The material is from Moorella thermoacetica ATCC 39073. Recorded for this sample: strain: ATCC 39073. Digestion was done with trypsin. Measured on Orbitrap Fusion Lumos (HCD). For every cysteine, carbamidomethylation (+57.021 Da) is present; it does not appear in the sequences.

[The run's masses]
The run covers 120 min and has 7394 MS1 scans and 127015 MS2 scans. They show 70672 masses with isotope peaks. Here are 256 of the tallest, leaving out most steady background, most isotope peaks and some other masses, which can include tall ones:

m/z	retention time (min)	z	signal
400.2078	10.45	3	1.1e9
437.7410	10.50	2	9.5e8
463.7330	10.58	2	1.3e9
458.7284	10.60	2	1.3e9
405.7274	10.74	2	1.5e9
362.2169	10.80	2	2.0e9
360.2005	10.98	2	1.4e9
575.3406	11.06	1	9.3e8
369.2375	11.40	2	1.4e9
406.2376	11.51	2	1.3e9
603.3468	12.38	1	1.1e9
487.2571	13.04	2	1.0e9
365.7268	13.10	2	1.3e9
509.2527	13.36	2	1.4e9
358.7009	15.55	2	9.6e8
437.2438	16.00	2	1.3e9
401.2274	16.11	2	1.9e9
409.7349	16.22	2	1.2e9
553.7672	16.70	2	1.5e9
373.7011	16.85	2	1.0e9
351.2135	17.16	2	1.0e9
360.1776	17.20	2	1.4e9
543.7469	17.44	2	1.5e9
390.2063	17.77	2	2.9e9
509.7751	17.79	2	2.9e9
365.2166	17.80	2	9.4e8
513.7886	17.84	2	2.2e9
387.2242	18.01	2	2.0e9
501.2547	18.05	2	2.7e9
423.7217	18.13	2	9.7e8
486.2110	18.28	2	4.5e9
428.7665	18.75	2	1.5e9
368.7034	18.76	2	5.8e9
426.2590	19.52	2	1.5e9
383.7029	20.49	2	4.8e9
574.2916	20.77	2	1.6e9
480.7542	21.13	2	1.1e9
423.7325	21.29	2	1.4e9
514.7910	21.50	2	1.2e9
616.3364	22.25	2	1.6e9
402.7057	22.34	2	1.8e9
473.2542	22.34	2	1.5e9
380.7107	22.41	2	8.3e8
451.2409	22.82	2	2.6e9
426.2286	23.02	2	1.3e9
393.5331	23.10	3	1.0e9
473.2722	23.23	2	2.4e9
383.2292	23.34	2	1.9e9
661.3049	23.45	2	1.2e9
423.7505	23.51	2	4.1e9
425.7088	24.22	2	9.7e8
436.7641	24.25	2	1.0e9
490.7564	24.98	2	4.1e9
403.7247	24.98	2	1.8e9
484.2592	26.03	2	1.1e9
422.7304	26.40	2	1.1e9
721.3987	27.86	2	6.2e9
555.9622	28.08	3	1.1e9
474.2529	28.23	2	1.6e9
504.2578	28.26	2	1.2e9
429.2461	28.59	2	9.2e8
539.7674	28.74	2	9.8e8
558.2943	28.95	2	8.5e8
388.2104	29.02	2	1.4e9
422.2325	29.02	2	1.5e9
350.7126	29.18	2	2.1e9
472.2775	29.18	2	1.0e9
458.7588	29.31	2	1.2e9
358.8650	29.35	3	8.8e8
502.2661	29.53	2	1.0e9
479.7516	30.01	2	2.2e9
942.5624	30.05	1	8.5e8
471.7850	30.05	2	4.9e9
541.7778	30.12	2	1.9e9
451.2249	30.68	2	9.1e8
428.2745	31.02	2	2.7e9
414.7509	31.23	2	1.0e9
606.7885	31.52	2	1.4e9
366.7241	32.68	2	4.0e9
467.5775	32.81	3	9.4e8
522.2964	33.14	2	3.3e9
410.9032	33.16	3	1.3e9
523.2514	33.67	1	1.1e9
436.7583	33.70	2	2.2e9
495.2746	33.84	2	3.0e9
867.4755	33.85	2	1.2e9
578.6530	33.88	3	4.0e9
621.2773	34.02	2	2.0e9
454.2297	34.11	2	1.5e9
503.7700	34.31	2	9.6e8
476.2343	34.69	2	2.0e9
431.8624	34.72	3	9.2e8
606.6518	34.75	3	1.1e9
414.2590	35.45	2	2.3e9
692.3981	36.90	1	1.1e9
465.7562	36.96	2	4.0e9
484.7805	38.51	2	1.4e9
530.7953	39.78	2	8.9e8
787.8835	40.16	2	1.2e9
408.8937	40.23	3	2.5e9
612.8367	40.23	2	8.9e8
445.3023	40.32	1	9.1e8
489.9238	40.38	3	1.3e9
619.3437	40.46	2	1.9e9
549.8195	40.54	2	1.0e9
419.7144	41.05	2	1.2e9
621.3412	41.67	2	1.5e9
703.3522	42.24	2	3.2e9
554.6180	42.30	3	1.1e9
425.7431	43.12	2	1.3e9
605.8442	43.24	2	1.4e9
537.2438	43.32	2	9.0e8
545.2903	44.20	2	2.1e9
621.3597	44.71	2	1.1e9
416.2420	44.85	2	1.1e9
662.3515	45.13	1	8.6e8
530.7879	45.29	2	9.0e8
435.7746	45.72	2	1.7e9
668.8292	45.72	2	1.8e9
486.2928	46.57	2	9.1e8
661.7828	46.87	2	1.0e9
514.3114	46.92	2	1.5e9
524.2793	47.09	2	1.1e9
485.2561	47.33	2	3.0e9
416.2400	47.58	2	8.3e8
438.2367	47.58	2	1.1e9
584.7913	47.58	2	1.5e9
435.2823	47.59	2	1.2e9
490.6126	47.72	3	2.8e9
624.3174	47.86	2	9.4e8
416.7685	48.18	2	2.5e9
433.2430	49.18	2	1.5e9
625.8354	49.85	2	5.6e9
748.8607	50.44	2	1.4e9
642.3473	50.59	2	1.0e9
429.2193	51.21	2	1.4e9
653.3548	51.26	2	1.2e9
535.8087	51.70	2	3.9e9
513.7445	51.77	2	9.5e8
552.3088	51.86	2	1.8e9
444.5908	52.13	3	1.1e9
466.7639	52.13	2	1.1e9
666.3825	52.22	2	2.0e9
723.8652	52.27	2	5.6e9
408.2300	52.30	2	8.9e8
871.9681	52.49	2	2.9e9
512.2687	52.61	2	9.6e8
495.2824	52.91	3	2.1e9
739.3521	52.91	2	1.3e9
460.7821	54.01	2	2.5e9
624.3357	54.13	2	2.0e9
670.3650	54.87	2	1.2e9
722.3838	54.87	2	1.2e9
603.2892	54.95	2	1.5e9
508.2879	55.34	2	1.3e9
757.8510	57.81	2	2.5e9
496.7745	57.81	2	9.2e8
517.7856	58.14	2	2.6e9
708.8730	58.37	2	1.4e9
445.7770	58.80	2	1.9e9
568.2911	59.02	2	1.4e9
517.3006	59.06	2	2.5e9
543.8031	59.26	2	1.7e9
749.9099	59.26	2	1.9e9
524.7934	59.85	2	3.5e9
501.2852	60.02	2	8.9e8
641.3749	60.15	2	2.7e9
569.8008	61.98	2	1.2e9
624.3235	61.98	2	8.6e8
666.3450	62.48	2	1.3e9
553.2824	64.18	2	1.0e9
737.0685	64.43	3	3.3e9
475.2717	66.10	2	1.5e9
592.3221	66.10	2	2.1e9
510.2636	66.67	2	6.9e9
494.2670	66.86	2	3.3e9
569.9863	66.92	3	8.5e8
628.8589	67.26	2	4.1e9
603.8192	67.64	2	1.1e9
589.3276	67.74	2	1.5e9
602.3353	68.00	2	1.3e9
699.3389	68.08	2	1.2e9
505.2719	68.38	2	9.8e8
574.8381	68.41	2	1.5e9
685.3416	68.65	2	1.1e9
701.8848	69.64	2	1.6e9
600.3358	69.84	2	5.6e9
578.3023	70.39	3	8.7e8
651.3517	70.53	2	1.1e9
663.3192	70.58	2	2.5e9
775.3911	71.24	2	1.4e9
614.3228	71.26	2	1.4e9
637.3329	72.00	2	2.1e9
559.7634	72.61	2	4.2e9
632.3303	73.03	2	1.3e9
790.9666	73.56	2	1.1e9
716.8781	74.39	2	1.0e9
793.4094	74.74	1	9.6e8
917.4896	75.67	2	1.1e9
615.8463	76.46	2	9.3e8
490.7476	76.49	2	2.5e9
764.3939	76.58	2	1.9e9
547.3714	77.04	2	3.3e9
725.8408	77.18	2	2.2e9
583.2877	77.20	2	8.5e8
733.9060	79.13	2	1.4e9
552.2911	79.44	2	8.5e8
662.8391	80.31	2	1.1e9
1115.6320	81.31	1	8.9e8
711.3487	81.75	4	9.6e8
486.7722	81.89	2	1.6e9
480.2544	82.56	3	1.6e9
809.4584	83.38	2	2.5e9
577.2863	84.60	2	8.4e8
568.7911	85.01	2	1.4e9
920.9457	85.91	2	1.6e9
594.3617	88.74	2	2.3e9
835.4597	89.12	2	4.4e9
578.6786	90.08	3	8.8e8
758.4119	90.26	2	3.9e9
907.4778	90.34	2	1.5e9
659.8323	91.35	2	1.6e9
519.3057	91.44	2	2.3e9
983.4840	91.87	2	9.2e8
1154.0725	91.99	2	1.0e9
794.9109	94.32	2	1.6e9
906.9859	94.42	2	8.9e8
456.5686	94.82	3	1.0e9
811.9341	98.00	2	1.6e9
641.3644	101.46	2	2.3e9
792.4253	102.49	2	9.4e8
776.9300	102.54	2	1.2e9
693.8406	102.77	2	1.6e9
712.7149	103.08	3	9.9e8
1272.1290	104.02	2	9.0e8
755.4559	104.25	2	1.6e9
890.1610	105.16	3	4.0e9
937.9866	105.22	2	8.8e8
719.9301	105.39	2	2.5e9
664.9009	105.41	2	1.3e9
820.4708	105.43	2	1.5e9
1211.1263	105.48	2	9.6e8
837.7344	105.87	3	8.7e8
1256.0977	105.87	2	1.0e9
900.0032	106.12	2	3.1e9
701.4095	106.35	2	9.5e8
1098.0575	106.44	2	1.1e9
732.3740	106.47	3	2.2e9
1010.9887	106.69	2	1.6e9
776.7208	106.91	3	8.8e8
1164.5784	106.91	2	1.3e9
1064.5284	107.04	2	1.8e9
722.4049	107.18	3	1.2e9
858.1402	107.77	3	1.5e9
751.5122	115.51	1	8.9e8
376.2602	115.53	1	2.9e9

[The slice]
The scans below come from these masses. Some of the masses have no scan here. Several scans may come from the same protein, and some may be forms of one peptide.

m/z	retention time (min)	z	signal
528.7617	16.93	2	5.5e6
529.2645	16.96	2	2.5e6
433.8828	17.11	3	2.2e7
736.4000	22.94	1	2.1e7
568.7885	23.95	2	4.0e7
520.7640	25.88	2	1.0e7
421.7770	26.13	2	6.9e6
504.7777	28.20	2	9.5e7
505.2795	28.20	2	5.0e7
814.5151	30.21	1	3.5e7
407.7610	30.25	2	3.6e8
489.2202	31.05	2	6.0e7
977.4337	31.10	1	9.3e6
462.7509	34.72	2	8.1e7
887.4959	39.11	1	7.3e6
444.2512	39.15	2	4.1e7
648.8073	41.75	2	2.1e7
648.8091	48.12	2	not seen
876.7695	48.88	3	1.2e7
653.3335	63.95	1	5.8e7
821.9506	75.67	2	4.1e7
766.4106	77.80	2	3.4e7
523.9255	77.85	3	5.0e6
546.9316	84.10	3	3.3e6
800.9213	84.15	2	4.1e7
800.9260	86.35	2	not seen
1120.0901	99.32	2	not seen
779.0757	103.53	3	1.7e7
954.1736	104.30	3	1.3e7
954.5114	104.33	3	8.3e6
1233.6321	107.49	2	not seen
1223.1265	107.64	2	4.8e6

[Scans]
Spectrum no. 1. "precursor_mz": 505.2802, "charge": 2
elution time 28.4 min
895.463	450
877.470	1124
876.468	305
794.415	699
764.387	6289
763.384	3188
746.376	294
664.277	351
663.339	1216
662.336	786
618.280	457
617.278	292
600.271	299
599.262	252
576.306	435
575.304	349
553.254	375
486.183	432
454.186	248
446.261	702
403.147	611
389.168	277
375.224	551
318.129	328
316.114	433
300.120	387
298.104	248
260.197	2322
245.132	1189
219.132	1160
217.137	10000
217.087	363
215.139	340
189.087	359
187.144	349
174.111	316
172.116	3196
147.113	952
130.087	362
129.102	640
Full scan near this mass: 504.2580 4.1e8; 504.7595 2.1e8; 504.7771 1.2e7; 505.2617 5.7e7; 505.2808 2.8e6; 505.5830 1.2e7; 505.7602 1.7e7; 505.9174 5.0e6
Peak annotations:
- y7, 794.415
- y8 +T, 895.463
- b2 +IT, 215.139
- a2, 187.144
Interpretation: ITGSYVNVR picked at isotope +1 [35%]
From: N-acetylmuramoyl-L-alanine amidase (Moth_0517, Q2RL42), if the peptide is right

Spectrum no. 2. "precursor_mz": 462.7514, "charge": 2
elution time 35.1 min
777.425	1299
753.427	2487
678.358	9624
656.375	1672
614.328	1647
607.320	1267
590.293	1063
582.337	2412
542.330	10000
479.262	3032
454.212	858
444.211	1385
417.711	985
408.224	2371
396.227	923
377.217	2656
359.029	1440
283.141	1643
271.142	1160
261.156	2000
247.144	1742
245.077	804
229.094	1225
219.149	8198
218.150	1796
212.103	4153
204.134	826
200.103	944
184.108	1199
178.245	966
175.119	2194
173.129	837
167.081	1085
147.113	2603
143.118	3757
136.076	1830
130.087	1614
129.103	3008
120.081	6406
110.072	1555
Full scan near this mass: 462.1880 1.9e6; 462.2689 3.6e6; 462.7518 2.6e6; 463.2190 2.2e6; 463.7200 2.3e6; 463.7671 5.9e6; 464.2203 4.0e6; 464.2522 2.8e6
Peak annotations:
- y1 +K, 147.113
- y2 +G, 204.134
- y3 +G, 261.156
- y4 +F, 408.224
- y5 +A, 479.262
- y6 +Q, 607.320
- y7 +A, 678.358
- y8 +V, 777.425
- b2 +FV, 247.144
- y1-H2O, 129.103
- y1-NH3, 130.087
- y6-NH3, 590.293
- a2, 219.149
- AQ internal, 200.103
- AQA internal, 271.142
- immonium F, 120.081
Interpretation: FVAQAFGGK [99%]
From: N-acetylmuramoyl-L-alanine amidase (Moth_0517, Q2RL42)

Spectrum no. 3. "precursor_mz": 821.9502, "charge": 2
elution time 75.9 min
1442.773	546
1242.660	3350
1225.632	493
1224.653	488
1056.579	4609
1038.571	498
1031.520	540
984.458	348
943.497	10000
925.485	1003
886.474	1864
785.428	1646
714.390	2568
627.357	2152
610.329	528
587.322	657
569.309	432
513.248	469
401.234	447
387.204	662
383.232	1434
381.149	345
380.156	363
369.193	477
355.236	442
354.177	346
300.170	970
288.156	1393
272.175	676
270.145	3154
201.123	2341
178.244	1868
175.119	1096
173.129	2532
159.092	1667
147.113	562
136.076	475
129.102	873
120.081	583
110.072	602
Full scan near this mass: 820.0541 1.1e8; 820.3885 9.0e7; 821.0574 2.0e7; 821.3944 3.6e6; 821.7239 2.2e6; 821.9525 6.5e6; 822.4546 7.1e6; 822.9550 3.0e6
Peak annotations:
- y1 +R, 175.119
- y6, 627.357
- y7 +S, 714.390
- y8 +A, 785.428
- y9 +T, 886.474
- y10 +G, 943.497
- y11 +L, 1056.579
- y12 +W, 1242.660
- y14 +SI, 1442.773
- b2 +TV, 201.123
- b3 +S, 288.156
- b5 +IW, 587.322
- y6-NH3, 610.329
- y10-H2O, 925.485
- y11-H2O, 1038.571
- y12-H2O, 1224.653
- y12-NH3, 1225.632
- b3-H2O, 270.145
- b4-H2O, 383.232
- b5-H2O, 569.309
- a2, 173.129
- IW-CO internal, 272.175
- IW internal, 300.170
- PAGQ internal, 354.177
- SIW-H2O internal, 369.193
- SIW internal, 387.204
- immonium W, 159.092
Interpretation: TVSIWLGTASPAGQVR [99%]
From: N-acetylmuramoyl-L-alanine amidase (Moth_0517, Q2RL42)

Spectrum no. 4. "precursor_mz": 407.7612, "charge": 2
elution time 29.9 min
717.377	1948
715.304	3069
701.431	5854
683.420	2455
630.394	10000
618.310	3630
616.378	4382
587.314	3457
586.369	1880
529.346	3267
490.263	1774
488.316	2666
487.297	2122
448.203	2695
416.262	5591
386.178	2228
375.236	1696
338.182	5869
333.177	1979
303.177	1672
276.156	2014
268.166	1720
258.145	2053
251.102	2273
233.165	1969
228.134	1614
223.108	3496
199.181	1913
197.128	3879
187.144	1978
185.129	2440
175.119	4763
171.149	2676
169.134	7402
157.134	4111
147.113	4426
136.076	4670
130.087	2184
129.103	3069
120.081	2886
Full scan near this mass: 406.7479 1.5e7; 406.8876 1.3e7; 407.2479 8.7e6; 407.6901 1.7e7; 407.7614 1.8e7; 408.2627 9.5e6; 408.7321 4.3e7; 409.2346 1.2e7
Peak annotations:
- y1 +R, 175.119
- y2 +Q, 303.177
- y3 +I, 416.262
- y4 +L, 529.346
- y5 +T, 630.394
- y6 +A, 701.431
- b2 +LA, 185.129
- y6-H2O, 683.420
- b3-H2O, 268.166
- a2, 157.134
Interpretation: LATLIQR [99%]
From: N-acetylmuramoyl-L-alanine amidase (Moth_0517, Q2RL42)

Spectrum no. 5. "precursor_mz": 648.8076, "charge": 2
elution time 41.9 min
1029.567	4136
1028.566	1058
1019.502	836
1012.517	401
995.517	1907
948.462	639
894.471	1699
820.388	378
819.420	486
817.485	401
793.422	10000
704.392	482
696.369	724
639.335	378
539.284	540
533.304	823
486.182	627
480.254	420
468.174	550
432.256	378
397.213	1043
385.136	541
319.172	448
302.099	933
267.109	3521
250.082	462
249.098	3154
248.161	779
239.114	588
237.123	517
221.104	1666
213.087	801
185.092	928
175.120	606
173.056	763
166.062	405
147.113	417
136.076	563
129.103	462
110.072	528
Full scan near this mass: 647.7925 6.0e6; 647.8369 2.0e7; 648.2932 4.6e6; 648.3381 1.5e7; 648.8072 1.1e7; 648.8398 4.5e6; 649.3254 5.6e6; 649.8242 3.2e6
Peak annotations:
- y1 +R, 175.120
- y3 +SG, 319.172
- y4 +L, 432.256
- y5 +T, 533.304
- y6 +Y, 696.369
- y7 +P, 793.422
- y7 2+, 397.213
- y8 +T, 894.471
- y9 +T, 995.517
- b2 +DG, 173.056
- b3 +E, 302.099
- b4-H2O, 385.136
- b5-H2O, 486.182
- immonium Y, 136.076
Interpretation: DGETTPYTLSGR [99%]
From: N-acetylmuramoyl-L-alanine amidase (Moth_0517, Q2RL42)

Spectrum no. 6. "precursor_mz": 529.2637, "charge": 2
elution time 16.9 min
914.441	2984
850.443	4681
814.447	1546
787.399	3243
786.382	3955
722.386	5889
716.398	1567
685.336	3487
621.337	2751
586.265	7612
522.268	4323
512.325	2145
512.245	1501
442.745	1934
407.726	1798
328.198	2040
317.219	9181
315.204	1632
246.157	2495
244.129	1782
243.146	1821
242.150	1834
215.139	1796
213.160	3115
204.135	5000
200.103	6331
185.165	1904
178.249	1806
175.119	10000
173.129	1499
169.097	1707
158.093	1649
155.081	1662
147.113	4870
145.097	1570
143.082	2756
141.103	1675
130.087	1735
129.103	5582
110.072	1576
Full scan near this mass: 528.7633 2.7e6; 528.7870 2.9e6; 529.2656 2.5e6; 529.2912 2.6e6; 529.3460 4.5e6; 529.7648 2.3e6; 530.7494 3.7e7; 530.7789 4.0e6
Peak annotations:
- y1 +R, 175.119
- y4 +YM(+15.99)T, 586.265
- y5 +V, 685.336
- y6 +T, 786.382
- y8 +GA, 914.441
- b2 +AA, 143.082
- b3 +G, 200.103
- y1-NH3, 158.093
- y4-CH4SO, 522.268
- y5-CH4SO, 621.337
- y6-CH4SO, 722.386
- y8-CH4SO, 850.443
Interpretation: AAGATVYM(+15.99)TR picked at isotope +1 [99%]
From: N-acetylmuramoyl-L-alanine amidase (Moth_0517, Q2RL42)

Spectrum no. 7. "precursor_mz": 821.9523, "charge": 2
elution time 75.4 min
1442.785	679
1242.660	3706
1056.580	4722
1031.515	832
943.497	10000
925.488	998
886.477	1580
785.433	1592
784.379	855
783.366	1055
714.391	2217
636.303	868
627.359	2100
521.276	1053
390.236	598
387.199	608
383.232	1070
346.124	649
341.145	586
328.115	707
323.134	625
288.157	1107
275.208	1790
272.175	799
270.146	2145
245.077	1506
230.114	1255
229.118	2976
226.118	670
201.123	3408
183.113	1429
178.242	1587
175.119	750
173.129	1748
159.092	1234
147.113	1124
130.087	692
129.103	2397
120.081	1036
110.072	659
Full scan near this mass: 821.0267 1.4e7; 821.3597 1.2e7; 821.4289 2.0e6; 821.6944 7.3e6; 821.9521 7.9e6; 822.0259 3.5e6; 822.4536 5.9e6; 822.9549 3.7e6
The same precursor as scan 3. Shared peaks include scan 3's y6, y7, y8, y9, y10, y11, y12 and y14.
Peak annotations:
- y1 +R, 175.119
- y6, 627.359
- y7 +S, 714.391
- y8 +A, 785.433
- y9 +T, 886.477
- y10 +G, 943.497
- y11 +L, 1056.580
- y12 +W, 1242.660
- y14 +SI, 1442.785
- b2 +TV, 201.123
- b3 +S, 288.157
- y10-H2O, 925.488
- b2-H2O, 183.113
- b3-H2O, 270.146
- b4-H2O, 383.232
- a2, 173.129
- PAG internal, 226.118
- GTA internal, 230.114
- immonium W, 159.092
Interpretation: TVSIWLGTASPAGQVR [99%]
From: N-acetylmuramoyl-L-alanine amidase (Moth_0517, Q2RL42)

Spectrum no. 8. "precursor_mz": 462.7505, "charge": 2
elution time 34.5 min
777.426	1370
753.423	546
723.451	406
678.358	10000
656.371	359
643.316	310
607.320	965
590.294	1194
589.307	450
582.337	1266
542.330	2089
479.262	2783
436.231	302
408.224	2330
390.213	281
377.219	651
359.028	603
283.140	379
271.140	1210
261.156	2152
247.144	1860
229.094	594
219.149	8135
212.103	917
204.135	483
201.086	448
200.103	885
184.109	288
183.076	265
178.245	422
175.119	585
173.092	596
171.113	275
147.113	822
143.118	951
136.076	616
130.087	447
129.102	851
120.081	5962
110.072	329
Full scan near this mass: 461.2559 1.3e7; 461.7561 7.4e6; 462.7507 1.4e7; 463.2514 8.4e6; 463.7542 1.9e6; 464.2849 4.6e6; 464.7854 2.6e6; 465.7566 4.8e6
The same precursor as scan 2. Shared peaks include that scan's y1, y2, y3, y4, y5, y6, y7 and y8.
Peak annotations:
- y1 +K, 147.113
- y2 +G, 204.135
- y3 +G, 261.156
- y4 +F, 408.224
- y5 +A, 479.262
- y6 +Q, 607.320
- y7 +A, 678.358
- y8 +V, 777.426
- b2 +FV, 247.144
- y1-H2O, 129.102
- y1-NH3, 130.087
- y4-H2O, 390.213
- y6-NH3, 590.294
- a2, 219.149
- VA-CO internal, 143.118
- VA internal, 171.113
- AQ internal, 200.103
- AQA internal, 271.140
- immonium F, 120.081
Interpretation: FVAQAFGGK [99%]
From: N-acetylmuramoyl-L-alanine amidase (Moth_0517, Q2RL42)

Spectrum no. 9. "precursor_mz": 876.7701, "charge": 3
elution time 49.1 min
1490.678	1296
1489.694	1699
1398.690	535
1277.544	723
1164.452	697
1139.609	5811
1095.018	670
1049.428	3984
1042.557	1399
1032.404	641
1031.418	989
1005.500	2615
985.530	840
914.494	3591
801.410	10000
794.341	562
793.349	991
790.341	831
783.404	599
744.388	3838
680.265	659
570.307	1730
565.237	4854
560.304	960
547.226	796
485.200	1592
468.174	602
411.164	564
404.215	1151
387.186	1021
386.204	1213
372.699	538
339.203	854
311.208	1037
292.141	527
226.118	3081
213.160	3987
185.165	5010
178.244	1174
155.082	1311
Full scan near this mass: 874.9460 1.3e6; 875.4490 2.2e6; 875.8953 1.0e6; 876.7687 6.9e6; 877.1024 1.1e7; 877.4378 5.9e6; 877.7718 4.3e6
Peak annotations:
- y3 +QEK, 404.215
- y5 +GV, 560.304
- y7 +PS, 744.388
- y7 2+, 372.699
- y8 +G, 801.410
- y9 +I, 914.494
- y10 +A, 985.530
- y11 +G, 1042.557
- y12 +P, 1139.609
- y12 2+, 570.307
- y15 +GSD, 1398.690
- b2 +IV, 213.160
- b10, 1005.500
- b15, 1489.694
- y3-H2O, 386.204
- y3-NH3, 387.186
- y8-H2O, 783.404
- a2, 185.165
- PG internal, 155.082
- PQ internal, 226.118
- PGH internal, 292.141
- PGAI internal, 339.203
- HGTD internal, 411.164
- PQGSD internal, 485.200
- PGHGTD internal, 565.237
Interpretation: IVIDPGHGTDPQGSDPGAIGPSGVQEK [90%]
From: N-acetylmuramoyl-L-alanine amidase (Moth_0517, Q2RL42)

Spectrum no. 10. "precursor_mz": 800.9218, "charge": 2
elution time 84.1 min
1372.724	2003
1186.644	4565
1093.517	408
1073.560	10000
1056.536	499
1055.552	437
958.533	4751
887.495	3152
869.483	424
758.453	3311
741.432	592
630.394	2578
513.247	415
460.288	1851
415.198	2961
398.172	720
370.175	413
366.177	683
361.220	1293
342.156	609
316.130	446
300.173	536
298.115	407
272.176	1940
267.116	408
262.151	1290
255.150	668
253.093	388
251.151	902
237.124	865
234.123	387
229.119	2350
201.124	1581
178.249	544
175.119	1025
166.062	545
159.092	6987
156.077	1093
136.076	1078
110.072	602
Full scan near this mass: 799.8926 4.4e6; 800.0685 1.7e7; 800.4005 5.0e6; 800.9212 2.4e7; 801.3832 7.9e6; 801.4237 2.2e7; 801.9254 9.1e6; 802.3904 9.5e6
Peak annotations:
- y1 +R, 175.119
- y2 +S, 262.151
- y3 +V, 361.220
- y4 +V, 460.288
- y6 +GI, 630.394
- y7 +Q, 758.453
- y8 +E, 887.495
- y9 +A, 958.533
- y10 +D, 1073.560
- y11 +L, 1186.644
- y12 +W, 1372.724
- b2 +VE, 229.119
- b3 +W, 415.198
- y7-NH3, 741.432
- y8-H2O, 869.483
- y10-H2O, 1055.552
- y10-NH3, 1056.536
- a2, 201.124
- WL-CO internal, 272.176
- WL internal, 300.173
- EW internal, 316.130
- immonium W, 159.092
Interpretation: VEWLDAEQGIVVSR [99%]
From: N-acetylmuramoyl-L-alanine amidase (Moth_0517, Q2RL42)

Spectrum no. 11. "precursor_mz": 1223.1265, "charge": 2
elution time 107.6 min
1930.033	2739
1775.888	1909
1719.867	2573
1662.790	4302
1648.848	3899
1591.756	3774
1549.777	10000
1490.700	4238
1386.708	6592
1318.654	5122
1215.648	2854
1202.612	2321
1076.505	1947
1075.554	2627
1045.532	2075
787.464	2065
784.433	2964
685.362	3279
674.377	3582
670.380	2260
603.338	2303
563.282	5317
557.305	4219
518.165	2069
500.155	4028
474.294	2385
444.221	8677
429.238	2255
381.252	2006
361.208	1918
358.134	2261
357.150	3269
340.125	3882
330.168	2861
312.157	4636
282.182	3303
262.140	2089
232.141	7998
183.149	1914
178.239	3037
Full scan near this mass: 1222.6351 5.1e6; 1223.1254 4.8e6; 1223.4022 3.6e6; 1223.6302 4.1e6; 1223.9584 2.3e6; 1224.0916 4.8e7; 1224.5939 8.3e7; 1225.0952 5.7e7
Peak annotations:
- y2 +GR, 232.141
- y4 +PD, 444.221
- y5 +L, 557.305
- y6 +Q, 685.362
- y7 +V, 784.433
- y9 +YQ, 1075.554
- y11 +GW, 1318.654
- y13 +GD, 1490.700
- y14 +T, 1591.756
- y15 +A, 1662.790
- y16 +L, 1775.888
- b3 +DTL, 330.168
- b4 +V, 429.238
- b6 +QL, 670.380
- b3-H2O, 312.157
Interpretation: DTLVQLLATGDGWYQVQLPDGR [99%]
From: N-acetylmuramoyl-L-alanine amidase (Moth_0517, Q2RL42)

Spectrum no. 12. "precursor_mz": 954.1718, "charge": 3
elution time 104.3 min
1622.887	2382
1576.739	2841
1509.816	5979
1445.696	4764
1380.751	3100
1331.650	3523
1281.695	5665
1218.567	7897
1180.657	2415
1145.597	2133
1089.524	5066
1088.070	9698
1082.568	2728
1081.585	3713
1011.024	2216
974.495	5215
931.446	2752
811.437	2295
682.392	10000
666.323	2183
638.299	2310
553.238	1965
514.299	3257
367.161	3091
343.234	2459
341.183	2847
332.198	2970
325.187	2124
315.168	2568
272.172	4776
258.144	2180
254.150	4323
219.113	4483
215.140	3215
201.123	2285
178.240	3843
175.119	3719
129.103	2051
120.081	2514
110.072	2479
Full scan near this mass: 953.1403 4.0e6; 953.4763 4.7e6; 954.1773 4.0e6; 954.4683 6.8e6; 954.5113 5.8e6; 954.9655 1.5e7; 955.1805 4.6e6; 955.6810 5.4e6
Peak annotations:
- y9, 1081.585
- y10 +V, 1180.657
- y11 +T, 1281.695
- y12 +V, 1380.751
- y13 +E, 1509.816
- y14 +I, 1622.887
- y17 2+ +PDW, 1011.024
- y19 2+ +PG, 1088.070
- y20 2+ +N(+0.98), 1145.597
- b2 +IT, 215.140
- y1-H2O, 129.103
- b3-H2O, 254.150
- TGV internal, 258.144
- N(+0.98)PGP internal, 367.161
- PGPDW internal, 553.238
- PGPDWI internal, 666.323
- immonium F, 120.081
Interpretation: ITGVTVN(+0.98)PGPDWIEVTVQGTRPFTFK [60%]; alternatively ITGVTVNPGPDWIEVTVQGTRPFTFK picked at isotope +1 [30%]
From: N-acetylmuramoyl-L-alanine amidase (Moth_0517, Q2RL42)

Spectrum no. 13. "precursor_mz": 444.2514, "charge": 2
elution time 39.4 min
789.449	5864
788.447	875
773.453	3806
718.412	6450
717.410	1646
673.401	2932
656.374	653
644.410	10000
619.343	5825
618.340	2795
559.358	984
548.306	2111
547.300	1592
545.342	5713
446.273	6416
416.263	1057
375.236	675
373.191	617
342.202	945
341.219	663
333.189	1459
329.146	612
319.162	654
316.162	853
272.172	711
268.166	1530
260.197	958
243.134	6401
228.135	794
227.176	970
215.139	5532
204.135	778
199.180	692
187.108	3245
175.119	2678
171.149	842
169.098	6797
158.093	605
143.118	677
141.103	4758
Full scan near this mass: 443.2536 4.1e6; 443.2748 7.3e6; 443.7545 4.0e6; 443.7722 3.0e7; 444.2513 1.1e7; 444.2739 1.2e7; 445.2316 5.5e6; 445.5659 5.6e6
Peak annotations:
- y1 +R, 175.119
- y3 +IS, 375.236
- y4 +A, 446.273
- y5 +L, 559.358
- y6 +N, 673.401
- b3 +DVN, 329.146
- y1-NH3, 158.093
- y6-NH3, 656.374
- a2, 187.108
Interpretation: DVNLAISR [90%]
From: N-acetylmuramoyl-L-alanine amidase (Moth_0517, Q2RL42)

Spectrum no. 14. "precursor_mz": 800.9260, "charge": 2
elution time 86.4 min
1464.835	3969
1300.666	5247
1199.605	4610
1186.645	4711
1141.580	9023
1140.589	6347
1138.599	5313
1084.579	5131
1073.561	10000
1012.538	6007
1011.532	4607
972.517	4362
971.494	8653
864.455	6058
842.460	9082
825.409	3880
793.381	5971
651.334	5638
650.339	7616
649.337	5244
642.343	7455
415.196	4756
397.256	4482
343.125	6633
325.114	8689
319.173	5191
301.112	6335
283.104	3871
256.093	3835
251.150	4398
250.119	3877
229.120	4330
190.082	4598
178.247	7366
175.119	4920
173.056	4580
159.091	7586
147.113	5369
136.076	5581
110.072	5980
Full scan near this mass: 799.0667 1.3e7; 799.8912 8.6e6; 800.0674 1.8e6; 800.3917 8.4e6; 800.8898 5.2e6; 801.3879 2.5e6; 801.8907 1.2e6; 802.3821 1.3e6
The same precursor as scan 10, but 2 min later. The peaks in common include that scan's b2, b3, y1, y10 and y11.
Peak annotations:
- y1 +R, 175.119
- y10, 1073.561
- y11 +L, 1186.645
- b2 +VE, 229.120
- b3 +W, 415.196
- immonium W, 159.091
Interpretation: VEWLDAEQGIVVSR [90%]
From: N-acetylmuramoyl-L-alanine amidase (Moth_0517, Q2RL42)

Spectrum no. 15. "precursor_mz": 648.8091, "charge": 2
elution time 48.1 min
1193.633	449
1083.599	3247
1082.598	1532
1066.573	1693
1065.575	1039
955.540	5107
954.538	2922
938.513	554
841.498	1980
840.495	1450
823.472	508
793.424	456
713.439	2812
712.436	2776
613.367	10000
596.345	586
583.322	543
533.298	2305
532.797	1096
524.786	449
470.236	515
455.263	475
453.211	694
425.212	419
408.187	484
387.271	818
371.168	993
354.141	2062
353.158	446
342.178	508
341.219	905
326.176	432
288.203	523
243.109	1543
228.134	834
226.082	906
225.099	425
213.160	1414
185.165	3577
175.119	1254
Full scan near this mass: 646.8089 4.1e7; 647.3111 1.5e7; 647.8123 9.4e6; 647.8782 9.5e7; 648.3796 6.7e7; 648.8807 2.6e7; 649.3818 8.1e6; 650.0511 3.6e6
The same precursor as scan 5, but 6 min later. Recurring here: scan 5's y1, y5 and y7.
Peak annotations:
- y1 +R, 175.119
- y5, 533.298
- y7 +PY, 793.424
Interpretation: DGETTPYTLSGR [90%]
From: N-acetylmuramoyl-L-alanine amidase (Moth_0517, Q2RL42)
Likely co-fragmented peptide: IVQNQVPEVLR/2 at m/z 647.88, with b2 213.160, y2 288.203, b3 341.219, y3 387.271, b4 455.263, b5 583.322, y5 613.367, y6 712.436, y7 840.495, y8 954.538, y9 1082.598

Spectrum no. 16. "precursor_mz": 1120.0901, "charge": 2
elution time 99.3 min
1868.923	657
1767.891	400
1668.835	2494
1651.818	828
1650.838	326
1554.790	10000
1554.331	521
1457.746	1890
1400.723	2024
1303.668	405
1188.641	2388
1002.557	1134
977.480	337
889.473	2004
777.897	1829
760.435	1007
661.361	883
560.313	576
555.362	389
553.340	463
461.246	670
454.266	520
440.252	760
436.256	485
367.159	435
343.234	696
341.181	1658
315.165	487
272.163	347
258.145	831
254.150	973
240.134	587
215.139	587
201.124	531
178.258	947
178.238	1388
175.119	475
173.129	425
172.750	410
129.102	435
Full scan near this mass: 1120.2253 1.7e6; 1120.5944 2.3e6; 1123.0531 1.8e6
Peak annotations:
- y1 +R, 175.119
- y4 +QGT, 461.246
- y5 +V, 560.313
- y6 +T, 661.361
- y7 +V, 760.435
- y8 +E, 889.473
- y9 +I, 1002.557
- y10 +W, 1188.641
- y11 +D, 1303.668
- y12 +P, 1400.723
- y13 +G, 1457.746
- y14 +P, 1554.790
- y14 2+, 777.897
- y15 +N, 1668.835
- y16 +V, 1767.891
- y17 +T, 1868.923
- b2 +IT, 215.139
- b3 +G, 272.163
- y15-H2O, 1650.838
- y15-NH3, 1651.818
- b3-H2O, 254.150
- b5-H2O, 454.266
- b6-H2O, 553.340
- VT-CO internal, 173.129
- VT internal, 201.124
- TGV-H2O internal, 240.134
- TGV internal, 258.145
- TVN internal, 315.165
- PGPD internal, 367.159
Interpretation: ITGVTVNPGPDWIEVTVQGTR [99%]
From: N-acetylmuramoyl-L-alanine amidase (Moth_0517, Q2RL42)

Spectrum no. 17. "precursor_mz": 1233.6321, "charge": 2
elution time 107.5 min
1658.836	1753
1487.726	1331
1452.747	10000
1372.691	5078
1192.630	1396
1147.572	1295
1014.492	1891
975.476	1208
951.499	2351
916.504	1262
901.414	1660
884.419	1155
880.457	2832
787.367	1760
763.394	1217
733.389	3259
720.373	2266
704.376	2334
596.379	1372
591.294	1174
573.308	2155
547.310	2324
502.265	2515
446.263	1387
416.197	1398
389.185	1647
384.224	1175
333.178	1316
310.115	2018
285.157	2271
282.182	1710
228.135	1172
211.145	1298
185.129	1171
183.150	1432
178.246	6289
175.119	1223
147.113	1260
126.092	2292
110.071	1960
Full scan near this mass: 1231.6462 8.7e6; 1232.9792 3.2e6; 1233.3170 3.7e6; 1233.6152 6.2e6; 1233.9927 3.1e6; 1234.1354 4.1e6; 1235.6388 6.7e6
Peak annotations:
- y1 +R, 175.119
- immonium H, 110.071
Interpretation: PVGNLGAREYHGHFNQKLWSR [25%]; alternatively LPIWQQQGDWWLVELDNGLR [15%]

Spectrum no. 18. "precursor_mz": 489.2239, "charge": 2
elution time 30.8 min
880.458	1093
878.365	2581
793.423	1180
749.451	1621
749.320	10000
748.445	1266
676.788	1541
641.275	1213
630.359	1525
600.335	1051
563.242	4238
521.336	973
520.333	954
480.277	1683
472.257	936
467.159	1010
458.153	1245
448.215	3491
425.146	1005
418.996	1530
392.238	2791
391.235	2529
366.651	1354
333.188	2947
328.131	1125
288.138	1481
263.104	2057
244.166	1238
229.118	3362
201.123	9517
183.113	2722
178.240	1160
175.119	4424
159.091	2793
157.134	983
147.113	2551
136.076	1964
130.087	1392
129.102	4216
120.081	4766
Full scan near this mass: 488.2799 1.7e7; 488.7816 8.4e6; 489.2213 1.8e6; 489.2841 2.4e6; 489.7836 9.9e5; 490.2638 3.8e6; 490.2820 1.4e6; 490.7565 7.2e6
Peak annotations:
- y1 +R, 175.119
- y3 +AS, 333.188
- y4 +D, 448.215
- y5 +D, 563.242
- y6 +W, 749.320
- y7 +E, 878.365
- b2 +VE, 229.118
- y6-NH3 2+, 366.651
- a2, 201.123
- immonium W, 159.091
Interpretation: VEWDDASR [90%]
From: N-acetylmuramoyl-L-alanine amidase (Moth_0517, Q2RL42)

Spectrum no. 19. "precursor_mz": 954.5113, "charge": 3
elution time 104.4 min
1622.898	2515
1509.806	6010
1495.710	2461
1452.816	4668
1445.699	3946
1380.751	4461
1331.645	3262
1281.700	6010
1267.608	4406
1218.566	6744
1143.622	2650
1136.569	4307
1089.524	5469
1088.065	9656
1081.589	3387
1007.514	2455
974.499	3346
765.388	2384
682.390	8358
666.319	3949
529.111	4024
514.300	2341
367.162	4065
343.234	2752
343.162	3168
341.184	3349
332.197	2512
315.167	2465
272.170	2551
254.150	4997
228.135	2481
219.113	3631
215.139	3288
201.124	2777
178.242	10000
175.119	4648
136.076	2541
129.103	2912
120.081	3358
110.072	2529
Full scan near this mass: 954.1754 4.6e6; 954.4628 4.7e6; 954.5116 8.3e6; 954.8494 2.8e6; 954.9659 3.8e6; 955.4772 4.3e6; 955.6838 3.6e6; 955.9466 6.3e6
Peak annotations:
- y9, 1081.589
- y11 +TV, 1281.700
- y12 +V, 1380.751
- y13 +E, 1509.806
- y14 +I, 1622.898
- y19 2+, 1088.065
- b2 +IT, 215.139
- y1-H2O, 129.103
- y20-NH3 2+, 1136.569
- b3-H2O, 254.150
- TVN internal, 315.167
- PGPD internal, 367.162
- immonium F, 120.081
Interpretation: ITGVTVNPGPDWIEVTVQGTRPFTFK picked at isotope +2 [90%]
From: N-acetylmuramoyl-L-alanine amidase (Moth_0517, Q2RL42)

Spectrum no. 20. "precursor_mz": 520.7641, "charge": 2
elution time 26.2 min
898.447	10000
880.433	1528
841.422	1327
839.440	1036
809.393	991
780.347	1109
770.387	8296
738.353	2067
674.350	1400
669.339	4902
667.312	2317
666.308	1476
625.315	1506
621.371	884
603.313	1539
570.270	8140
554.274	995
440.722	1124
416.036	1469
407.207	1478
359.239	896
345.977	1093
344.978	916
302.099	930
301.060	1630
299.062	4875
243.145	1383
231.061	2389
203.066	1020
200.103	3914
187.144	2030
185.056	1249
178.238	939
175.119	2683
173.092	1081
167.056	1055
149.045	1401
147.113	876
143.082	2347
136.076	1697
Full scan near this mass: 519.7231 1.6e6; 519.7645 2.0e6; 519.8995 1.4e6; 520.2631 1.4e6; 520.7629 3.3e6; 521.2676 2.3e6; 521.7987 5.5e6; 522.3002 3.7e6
Peak annotations:
- y1 +R, 175.119
- y3 +MT, 407.207
- y4 +Y, 570.270
- y5 +V, 669.339
- y6 +T, 770.387
- y7 +A, 841.422
- y8 +G, 898.447
- b2 +AA, 143.082
- b3 +G, 200.103
- y8-H2O, 880.433
- y8-H2O 2+, 440.722
- AT internal, 173.092
- immonium Y, 136.076
Interpretation: AAGATVYMTR [99%]
From: N-acetylmuramoyl-L-alanine amidase (Moth_0517, Q2RL42)

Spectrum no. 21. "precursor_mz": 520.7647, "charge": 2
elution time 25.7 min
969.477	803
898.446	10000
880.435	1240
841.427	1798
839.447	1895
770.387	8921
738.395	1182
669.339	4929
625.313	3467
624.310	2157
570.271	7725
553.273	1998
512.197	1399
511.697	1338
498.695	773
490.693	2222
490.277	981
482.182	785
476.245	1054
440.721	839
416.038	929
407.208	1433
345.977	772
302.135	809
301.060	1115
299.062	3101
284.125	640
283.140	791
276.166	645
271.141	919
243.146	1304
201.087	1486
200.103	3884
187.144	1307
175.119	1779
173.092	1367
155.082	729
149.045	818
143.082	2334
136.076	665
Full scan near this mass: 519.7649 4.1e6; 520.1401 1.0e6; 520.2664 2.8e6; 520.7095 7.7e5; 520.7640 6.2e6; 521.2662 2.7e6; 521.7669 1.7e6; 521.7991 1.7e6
Same precursor as scan 20 and at about the same time. Shared peaks include that scan's b3, y1, y3, y4, y5, y6, y7 and y8.
Peak annotations:
- y1 +R, 175.119
- y2 +T, 276.166
- y3 +M, 407.208
- y4 +Y, 570.271
- y5 +V, 669.339
- y6 +T, 770.387
- y7 +A, 841.427
- y8 +G, 898.446
- y9 +A, 969.477
- b2 +AA, 143.082
- b3 +G, 200.103
- b4 +A, 271.141
- y8-H2O, 880.435
- y8-H2O 2+, 440.721
- y9-H2O 2+, 476.245
- a4, 243.146
- AT-H2O internal, 155.082
- AT internal, 173.092
- immonium Y, 136.076
Interpretation: AAGATVYMTR [99%]
From: N-acetylmuramoyl-L-alanine amidase (Moth_0517, Q2RL42)

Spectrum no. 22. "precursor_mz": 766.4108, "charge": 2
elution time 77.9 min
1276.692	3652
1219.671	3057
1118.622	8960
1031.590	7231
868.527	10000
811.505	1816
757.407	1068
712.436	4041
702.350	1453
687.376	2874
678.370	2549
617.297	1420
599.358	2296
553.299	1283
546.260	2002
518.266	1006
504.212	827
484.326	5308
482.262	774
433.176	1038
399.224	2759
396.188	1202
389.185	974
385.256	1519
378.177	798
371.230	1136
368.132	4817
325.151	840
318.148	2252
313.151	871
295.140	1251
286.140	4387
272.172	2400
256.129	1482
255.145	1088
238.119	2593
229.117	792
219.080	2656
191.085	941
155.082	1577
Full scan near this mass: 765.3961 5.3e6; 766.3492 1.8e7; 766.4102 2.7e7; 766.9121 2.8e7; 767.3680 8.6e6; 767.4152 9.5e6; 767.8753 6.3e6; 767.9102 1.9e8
Peak annotations:
- y2 +PR, 272.172
- y3 +L, 385.256
- y4 +V, 484.326
- y5 +D, 599.358
- y6 +I, 712.436
- y7 +V, 811.505
- y8 +G, 868.527
- y9 +Y, 1031.590
- y10 +S, 1118.622
- y11 +T, 1219.671
- y12 +G, 1276.692
- y13 2+ +P, 687.376
- b3 +TGP, 256.129
- b4 +G, 313.151
- y2-NH3, 255.145
- y13-H2O 2+, 678.370
- b3-H2O, 238.119
- b4-H2O, 295.140
- b5-H2O, 396.188
- precursor-H2O 2+, 757.407
- GP internal, 155.082
- ID internal, 229.117
Interpretation: TGPGTSYGVIDVLPR [99%]
From: N-acetylmuramoyl-L-alanine amidase (Moth_0517, Q2RL42)

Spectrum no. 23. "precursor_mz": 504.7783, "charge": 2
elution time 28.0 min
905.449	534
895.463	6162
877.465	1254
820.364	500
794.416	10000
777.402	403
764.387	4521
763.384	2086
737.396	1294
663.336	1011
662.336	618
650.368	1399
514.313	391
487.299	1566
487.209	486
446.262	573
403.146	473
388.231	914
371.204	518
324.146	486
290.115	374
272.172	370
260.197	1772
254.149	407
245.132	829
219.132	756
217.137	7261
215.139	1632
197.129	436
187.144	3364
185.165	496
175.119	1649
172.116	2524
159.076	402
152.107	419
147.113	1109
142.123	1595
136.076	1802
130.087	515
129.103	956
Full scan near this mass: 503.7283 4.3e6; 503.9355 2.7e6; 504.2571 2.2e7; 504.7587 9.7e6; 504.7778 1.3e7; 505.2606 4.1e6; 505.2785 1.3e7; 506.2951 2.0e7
Peak annotations:
- y1 +R, 175.119
- y3 +NV, 388.231
- y4 +V, 487.299
- y5 +Y, 650.368
- y6 +S, 737.396
- y7 +G, 794.416
- y8 +T, 895.463
- b2 +IT, 215.139
- y3-NH3, 371.204
- b2-H2O, 197.129
- b3-H2O, 254.149
- a2, 187.144
- TG internal, 159.076
- immonium Y, 136.076
Interpretation: ITGSYVNVR [99%]
From: N-acetylmuramoyl-L-alanine amidase (Moth_0517, Q2RL42)

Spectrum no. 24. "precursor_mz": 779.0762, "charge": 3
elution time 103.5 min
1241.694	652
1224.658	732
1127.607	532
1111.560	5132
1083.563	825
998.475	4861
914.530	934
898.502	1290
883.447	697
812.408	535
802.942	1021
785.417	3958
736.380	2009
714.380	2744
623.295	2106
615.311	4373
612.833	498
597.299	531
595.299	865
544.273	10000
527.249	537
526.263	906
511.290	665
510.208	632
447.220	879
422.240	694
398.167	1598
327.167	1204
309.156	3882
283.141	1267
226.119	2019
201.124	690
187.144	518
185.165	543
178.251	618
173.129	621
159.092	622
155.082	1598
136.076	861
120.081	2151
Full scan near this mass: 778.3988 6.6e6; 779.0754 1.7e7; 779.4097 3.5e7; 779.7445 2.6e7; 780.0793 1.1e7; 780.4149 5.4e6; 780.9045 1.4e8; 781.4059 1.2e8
Peak annotations:
- y4, 447.220
- y5 +P, 544.273
- y6 +A, 615.311
- y7 +V, 714.380
- y8 +A, 785.417
- y9 +L, 898.502
- y12 +GAT, 1127.607
- y13 +P, 1224.658
- y13 2+, 612.833
- b4, 510.208
- b5 +L, 623.295
- b6 +I, 736.380
- b7 +F, 883.447
- b8 +D, 998.475
- b9 +I, 1111.560
- y5-H2O, 526.263
- y5-NH3, 527.249
- y6-H2O, 597.299
- a5, 595.299
- a9, 1083.563
- PG internal, 155.082
- PGA internal, 226.119
- PGQ internal, 283.141
- PGAT internal, 327.167
- PGQD internal, 398.167
- PGATLA internal, 511.290
- immonium F, 120.081
- immonium W, 159.092
Interpretation: WADHLIFDIPGATLAVAPGQDK [99%]
From: N-acetylmuramoyl-L-alanine amidase (Moth_0517, Q2RL42)

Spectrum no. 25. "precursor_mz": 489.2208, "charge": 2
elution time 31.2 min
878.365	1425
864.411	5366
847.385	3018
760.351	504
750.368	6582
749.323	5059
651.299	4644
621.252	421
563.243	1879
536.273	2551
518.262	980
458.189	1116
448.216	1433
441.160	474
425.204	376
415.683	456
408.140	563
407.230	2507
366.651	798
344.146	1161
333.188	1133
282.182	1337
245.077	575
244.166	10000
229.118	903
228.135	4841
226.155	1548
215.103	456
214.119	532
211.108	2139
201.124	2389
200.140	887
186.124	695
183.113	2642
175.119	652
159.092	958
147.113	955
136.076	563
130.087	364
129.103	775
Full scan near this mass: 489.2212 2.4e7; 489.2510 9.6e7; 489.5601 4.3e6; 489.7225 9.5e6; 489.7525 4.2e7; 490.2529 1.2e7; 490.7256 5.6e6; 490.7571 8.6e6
Same precursor as scan 18 and at about the same time. Recurring here: that scan's b2, y1, y3, y4, y5, y6 and y7.
Peak annotations:
- y1 +R, 175.119
- y3 +AS, 333.188
- y4 +D, 448.216
- y5 +D, 563.243
- y6 +W, 749.323
- y7 +E, 878.365
- b2 +VE, 229.118
- y6-NH3 2+, 366.651
- b2-H2O, 211.108
- a2, 201.124
- immonium W, 159.092
Interpretation: VEWDDASR [99%]
From: N-acetylmuramoyl-L-alanine amidase (Moth_0517, Q2RL42)
Likely co-fragmented peptide: LNVDEYPK/2 at m/z 489.25, with y1 147.113, b2 228.135, y2 244.166, y3 407.230, y4 536.273, y5 651.299, y6 750.368, y7 864.411

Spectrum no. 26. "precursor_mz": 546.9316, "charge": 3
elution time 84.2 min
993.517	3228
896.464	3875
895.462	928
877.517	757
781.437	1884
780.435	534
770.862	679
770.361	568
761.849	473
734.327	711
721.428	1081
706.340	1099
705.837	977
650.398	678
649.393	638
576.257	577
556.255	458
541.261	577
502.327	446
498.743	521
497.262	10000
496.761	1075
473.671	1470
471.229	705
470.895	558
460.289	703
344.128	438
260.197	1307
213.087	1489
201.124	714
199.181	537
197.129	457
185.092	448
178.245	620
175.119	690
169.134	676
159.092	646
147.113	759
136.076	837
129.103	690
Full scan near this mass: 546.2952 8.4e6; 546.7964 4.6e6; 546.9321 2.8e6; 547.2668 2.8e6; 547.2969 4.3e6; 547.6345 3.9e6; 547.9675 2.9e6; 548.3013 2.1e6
Peak annotations:
- y1 +R, 175.119
- y4 +VVS, 460.289
- y9 2+, 498.743
- y10 2+ +D, 556.255
- y12 2+ +WL, 705.837
- y12 3+, 470.895
- y13 2+ +E, 770.361
- y13-NH3 2+, 761.849
- a2, 201.124
- precursor-NH3 3+, 541.261
- immonium W, 159.092
- y12 3+ 13C, 471.229
- y12 2+ 13C, 706.340
- y13 2+ 13C, 770.862
Interpretation: VEWLDAEQGIVVSR and a calcium ion in place of two protons (+37.947 Da), position not fixed by the fragments [40%]
From: N-acetylmuramoyl-L-alanine amidase (Moth_0517, Q2RL42), if the peptide is right

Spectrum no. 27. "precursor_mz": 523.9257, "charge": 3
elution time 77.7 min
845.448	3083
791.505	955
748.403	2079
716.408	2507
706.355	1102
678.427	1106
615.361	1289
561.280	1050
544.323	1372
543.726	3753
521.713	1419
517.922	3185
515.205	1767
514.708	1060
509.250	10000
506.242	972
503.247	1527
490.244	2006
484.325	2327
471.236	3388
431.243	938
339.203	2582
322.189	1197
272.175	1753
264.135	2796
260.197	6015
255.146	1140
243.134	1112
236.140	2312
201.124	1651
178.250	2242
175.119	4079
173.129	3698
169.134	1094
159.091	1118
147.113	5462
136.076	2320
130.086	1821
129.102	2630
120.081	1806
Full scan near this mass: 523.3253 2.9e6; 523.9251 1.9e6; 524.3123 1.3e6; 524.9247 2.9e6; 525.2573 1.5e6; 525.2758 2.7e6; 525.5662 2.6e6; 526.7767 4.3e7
Peak annotations:
- y1 +R, 175.119
- y2 +P, 272.175
- y4 +VL, 484.325
- y13 2+, 706.355
- y13 3+, 471.236
- y14 3+ +G, 490.244
- y2-NH3, 255.146
- precursor-H2O 3+, 517.922
- immonium Y, 136.076
Interpretation: TGPGTSYGVIDVLPR with a calcium ion in place of two protons (+37.947 Da) (unlocalised) [40%]
From: N-acetylmuramoyl-L-alanine amidase (Moth_0517, Q2RL42), if the peptide is right

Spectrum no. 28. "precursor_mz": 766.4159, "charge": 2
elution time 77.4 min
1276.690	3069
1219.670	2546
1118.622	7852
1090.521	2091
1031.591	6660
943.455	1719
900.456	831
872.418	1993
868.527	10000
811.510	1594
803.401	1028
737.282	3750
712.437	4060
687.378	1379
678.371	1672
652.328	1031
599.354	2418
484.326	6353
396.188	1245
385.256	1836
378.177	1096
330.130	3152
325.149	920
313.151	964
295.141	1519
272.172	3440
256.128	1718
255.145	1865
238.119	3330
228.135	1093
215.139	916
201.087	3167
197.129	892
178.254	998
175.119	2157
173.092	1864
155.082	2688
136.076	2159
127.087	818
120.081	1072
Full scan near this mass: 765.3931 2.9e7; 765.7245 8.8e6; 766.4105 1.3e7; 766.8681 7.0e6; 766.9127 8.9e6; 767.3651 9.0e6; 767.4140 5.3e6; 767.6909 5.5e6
The same precursor as scan 22. Recurring here: that scan's y6, y7, y8, y9, y10, y11, y12 and y13 2+.
Peak annotations:
- y1 +R, 175.119
- y2 +P, 272.172
- y3 +L, 385.256
- y4 +V, 484.326
- y5 +D, 599.354
- y6 +I, 712.437
- y7 +V, 811.510
- y8 +G, 868.527
- y9 +Y, 1031.591
- y10 +S, 1118.622
- y11 +T, 1219.670
- y12 +G, 1276.690
- y13 2+ +P, 687.378
- b3 +TGP, 256.128
- b4 +G, 313.151
- y2-NH3, 255.145
- y13-H2O 2+, 678.371
- b3-H2O, 238.119
- b4-H2O, 295.141
- b5-H2O, 396.188
- a3, 228.135
- GP-CO internal, 127.087
- GP internal, 155.082
- immonium Y, 136.076
Interpretation: TGPGTSYGVIDVLPR [90%]
From: N-acetylmuramoyl-L-alanine amidase (Moth_0517, Q2RL42)
Likely co-fragmented peptide: AEEIFAGYYDVQK/2 at m/z 766.86, with b2 201.087, b3 330.130, y5 652.328, y7 872.418, y8 943.455, y9 1090.521

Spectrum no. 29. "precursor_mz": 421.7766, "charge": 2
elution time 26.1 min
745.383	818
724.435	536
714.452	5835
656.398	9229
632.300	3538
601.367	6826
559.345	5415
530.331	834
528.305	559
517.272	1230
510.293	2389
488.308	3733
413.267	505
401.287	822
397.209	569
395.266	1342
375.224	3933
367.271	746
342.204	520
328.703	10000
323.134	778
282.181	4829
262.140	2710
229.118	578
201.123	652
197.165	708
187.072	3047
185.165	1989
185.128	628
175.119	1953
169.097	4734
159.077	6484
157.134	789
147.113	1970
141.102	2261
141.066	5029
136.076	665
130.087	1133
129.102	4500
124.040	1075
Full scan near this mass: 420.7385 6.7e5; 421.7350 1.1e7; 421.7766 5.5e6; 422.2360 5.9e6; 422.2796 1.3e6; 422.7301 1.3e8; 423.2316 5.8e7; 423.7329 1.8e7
Peak annotations:
- y1 +R, 175.119
- y3 +LL, 401.287
- y4 +E, 530.331
- y5 +A, 601.367
- y6 +L, 714.452
- precursor-NH3 2+, 413.267
Interpretation: KLAELLR [90%]
From: N-acetylmuramoyl-L-alanine amidase (Moth_0517, Q2RL42)

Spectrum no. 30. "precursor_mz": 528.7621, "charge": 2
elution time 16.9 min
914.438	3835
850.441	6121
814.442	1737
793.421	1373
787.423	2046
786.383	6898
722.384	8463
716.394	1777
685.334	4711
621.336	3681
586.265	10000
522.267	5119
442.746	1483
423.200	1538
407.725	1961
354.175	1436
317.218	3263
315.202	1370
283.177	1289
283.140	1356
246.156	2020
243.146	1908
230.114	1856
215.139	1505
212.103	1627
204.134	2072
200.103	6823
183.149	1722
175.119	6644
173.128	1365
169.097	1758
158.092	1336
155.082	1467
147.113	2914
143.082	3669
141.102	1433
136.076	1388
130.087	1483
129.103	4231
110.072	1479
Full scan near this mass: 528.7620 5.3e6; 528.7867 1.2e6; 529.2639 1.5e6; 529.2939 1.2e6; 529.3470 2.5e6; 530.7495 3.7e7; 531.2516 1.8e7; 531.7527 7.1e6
Against scan 21, the neutral mass is about 15.99 Da heavier. Recurring here: scan 21's b2, b3 and y1. Moved by the same mass: scan 21's y3 to 423.200, y4 to 586.265, y5 to 685.334, y6 to 786.383, y8 to 914.438.
Peak annotations:
- y1 +R, 175.119
- y3 +M(+15.99)T, 423.200
- y4 +Y, 586.265
- y5 +V, 685.334
- y6 +T, 786.383
- y8 +GA, 914.438
- b2 +AA, 143.082
- b3 +G, 200.103
- y1-NH3, 158.092
- y4-CH4SO, 522.267
- y5-CH4SO, 621.336
- y6-CH4SO, 722.384
- y7-CH4SO, 793.421
- y8-CH4SO, 850.441
- b5-H2O, 354.175
- GAT-H2O internal, 212.103
- GAT internal, 230.114
- immonium Y, 136.076
Interpretation: AAGATVYM(+15.99)TR [99%]
From: N-acetylmuramoyl-L-alanine amidase (Moth_0517, Q2RL42)

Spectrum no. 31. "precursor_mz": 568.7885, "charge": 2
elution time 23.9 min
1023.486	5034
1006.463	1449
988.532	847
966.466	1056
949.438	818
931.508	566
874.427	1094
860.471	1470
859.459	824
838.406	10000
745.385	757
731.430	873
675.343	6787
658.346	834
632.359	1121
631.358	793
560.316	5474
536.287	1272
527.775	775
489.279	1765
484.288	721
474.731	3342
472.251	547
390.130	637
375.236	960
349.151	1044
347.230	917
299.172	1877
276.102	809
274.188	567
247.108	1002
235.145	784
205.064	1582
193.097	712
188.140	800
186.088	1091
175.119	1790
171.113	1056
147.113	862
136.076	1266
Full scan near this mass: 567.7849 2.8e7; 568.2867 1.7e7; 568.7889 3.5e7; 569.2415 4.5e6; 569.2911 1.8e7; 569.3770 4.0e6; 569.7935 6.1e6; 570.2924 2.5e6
Peak annotations:
- y1 +R, 175.119
- y2 +V, 274.188
- y3 +T, 375.236
- y4 +N, 489.279
- y5 +A, 560.316
- y6 +D, 675.343
- y7 +Y, 838.406
- y8 +Q, 966.466
- y9 +G, 1023.486
- b2 +LG, 171.113
- b3 +Q, 299.172
- y4-NH3, 472.251
- y8-NH3, 949.438
- y8-H2O 2+, 474.731
- y9-NH3, 1006.463
- GQ internal, 186.088
- GQY internal, 349.151
- immonium Y, 136.076
Interpretation: LGQYDANTVR [99%]
From: N-acetylmuramoyl-L-alanine amidase (Moth_0517, Q2RL42)
Likely co-fragmented peptide: M(+15.99)GAEVFHSLK/2 at m/z 567.79, with y1 147.113, b2 205.064, b3 276.102, y3 347.230, y4 484.288, y5 631.358

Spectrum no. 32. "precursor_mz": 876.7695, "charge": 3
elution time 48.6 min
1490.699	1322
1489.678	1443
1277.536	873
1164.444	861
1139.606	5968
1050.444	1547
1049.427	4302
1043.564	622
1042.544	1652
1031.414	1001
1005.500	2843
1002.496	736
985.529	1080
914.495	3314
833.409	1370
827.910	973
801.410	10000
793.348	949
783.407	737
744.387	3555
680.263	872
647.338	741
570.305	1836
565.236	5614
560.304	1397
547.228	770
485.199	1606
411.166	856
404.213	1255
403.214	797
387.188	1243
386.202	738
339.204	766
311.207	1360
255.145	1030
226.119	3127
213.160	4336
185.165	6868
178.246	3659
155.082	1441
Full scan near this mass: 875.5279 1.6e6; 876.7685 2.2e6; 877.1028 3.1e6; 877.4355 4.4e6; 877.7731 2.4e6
Same precursor as scan 9. Shared peaks include scan 9's y5, y7, y8, y9, y10, y11, y12 and y12 2+.
Peak annotations:
- y3 +QEK, 404.213
- y5 +GV, 560.304
- y6 +S, 647.338
- y7 +P, 744.387
- y8 +G, 801.410
- y9 +I, 914.495
- y10 +A, 985.529
- y11 +G, 1042.544
- y12 +P, 1139.606
- y12 2+, 570.305
- b2 +IV, 213.160
- b10, 1005.500
- b15, 1489.678
- y3-H2O, 386.202
- y3-NH3, 387.188
- y8-H2O, 783.407
- a2, 185.165
- PG internal, 155.082
- PQ internal, 226.119
- PGAI internal, 339.204
- PQGSD internal, 485.199
- PGHGTD internal, 565.236
Interpretation: IVIDPGHGTDPQGSDPGAIGPSGVQEK [90%]
From: N-acetylmuramoyl-L-alanine amidase (Moth_0517, Q2RL42)

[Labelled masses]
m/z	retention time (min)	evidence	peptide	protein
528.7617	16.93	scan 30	AAGATVYM(+15.99)TR	N-acetylmuramoyl-L-alanine amidase (Q2RL42)
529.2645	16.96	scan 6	AAGATVYM(+15.99)TR picked at isotope +1	N-acetylmuramoyl-L-alanine amidase (Q2RL42)
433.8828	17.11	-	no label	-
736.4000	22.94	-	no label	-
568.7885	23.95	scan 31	LGQYDANTVR	N-acetylmuramoyl-L-alanine amidase (Q2RL42)
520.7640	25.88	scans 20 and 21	AAGATVYMTR	N-acetylmuramoyl-L-alanine amidase (Q2RL42)
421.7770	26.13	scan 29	KLAELLR	N-acetylmuramoyl-L-alanine amidase (Q2RL42)
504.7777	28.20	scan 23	ITGSYVNVR	N-acetylmuramoyl-L-alanine amidase (Q2RL42)
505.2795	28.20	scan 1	ITGSYVNVR picked at isotope +1 (only a guess)	N-acetylmuramoyl-L-alanine amidase (Q2RL42), if the peptide is right
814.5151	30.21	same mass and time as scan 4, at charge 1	LATLIQR	N-acetylmuramoyl-L-alanine amidase (Q2RL42)
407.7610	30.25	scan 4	LATLIQR	N-acetylmuramoyl-L-alanine amidase (Q2RL42)
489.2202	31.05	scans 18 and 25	VEWDDASR	N-acetylmuramoyl-L-alanine amidase (Q2RL42)
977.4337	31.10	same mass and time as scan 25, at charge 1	VEWDDASR	N-acetylmuramoyl-L-alanine amidase (Q2RL42)
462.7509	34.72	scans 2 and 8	FVAQAFGGK	N-acetylmuramoyl-L-alanine amidase (Q2RL42)
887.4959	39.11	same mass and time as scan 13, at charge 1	DVNLAISR	N-acetylmuramoyl-L-alanine amidase (Q2RL42)
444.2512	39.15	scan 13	DVNLAISR	N-acetylmuramoyl-L-alanine amidase (Q2RL42)
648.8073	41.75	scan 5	DGETTPYTLSGR	N-acetylmuramoyl-L-alanine amidase (Q2RL42)
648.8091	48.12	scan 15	DGETTPYTLSGR	N-acetylmuramoyl-L-alanine amidase (Q2RL42)
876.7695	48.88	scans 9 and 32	IVIDPGHGTDPQGSDPGAIGPSGVQEK	N-acetylmuramoyl-L-alanine amidase (Q2RL42)
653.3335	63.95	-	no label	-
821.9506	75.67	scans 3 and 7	TVSIWLGTASPAGQVR	N-acetylmuramoyl-L-alanine amidase (Q2RL42)
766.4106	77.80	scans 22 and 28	TGPGTSYGVIDVLPR	N-acetylmuramoyl-L-alanine amidase (Q2RL42)
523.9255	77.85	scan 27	TGPGTSYGVIDVLPR, carrying a calcium ion in place of two protons (+37.947 Da) at an undetermined site (only a guess)	N-acetylmuramoyl-L-alanine amidase (Q2RL42), if the peptide is right
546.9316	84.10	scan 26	VEWLDAEQGIVVSR, carrying a calcium ion in place of two protons (+37.947 Da) at an undetermined site (only a guess)	N-acetylmuramoyl-L-alanine amidase (Q2RL42), if the peptide is right
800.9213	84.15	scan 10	VEWLDAEQGIVVSR	N-acetylmuramoyl-L-alanine amidase (Q2RL42)
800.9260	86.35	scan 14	VEWLDAEQGIVVSR	N-acetylmuramoyl-L-alanine amidase (Q2RL42)
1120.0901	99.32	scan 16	ITGVTVNPGPDWIEVTVQGTR	N-acetylmuramoyl-L-alanine amidase (Q2RL42)
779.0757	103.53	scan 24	WADHLIFDIPGATLAVAPGQDK	N-acetylmuramoyl-L-alanine amidase (Q2RL42)
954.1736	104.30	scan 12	ITGVTVN(+0.98)PGPDWIEVTVQGTRPFTFK (uncertain)	N-acetylmuramoyl-L-alanine amidase (Q2RL42)
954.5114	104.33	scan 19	ITGVTVNPGPDWIEVTVQGTRPFTFK picked at isotope +2	N-acetylmuramoyl-L-alanine amidase (Q2RL42)
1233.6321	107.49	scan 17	PVGNLGAREYHGHFNQKLWSR (only a guess)	-
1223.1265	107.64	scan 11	DTLVQLLATGDGWYQVQLPDGR	N-acetylmuramoyl-L-alanine amidase (Q2RL42)

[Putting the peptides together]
- Scans 2, 3, 4, 5, 6, 7, 8, 9, 10, 11, 12, 13, 14, 15, 16, 18, 19, 20, 21, 22, 23, 24, 25, 28, 29, 30, 31 and 32: 17 peptides of N-acetylmuramoyl-L-alanine amidase (Moth_0517, Q2RL42). These scans cover residues 76-89, 129-207, 363-388, 392-413, 426-435, 469-532 and 582-588 of its 657 residues. Scans 1, 26 and 27 may belong here too.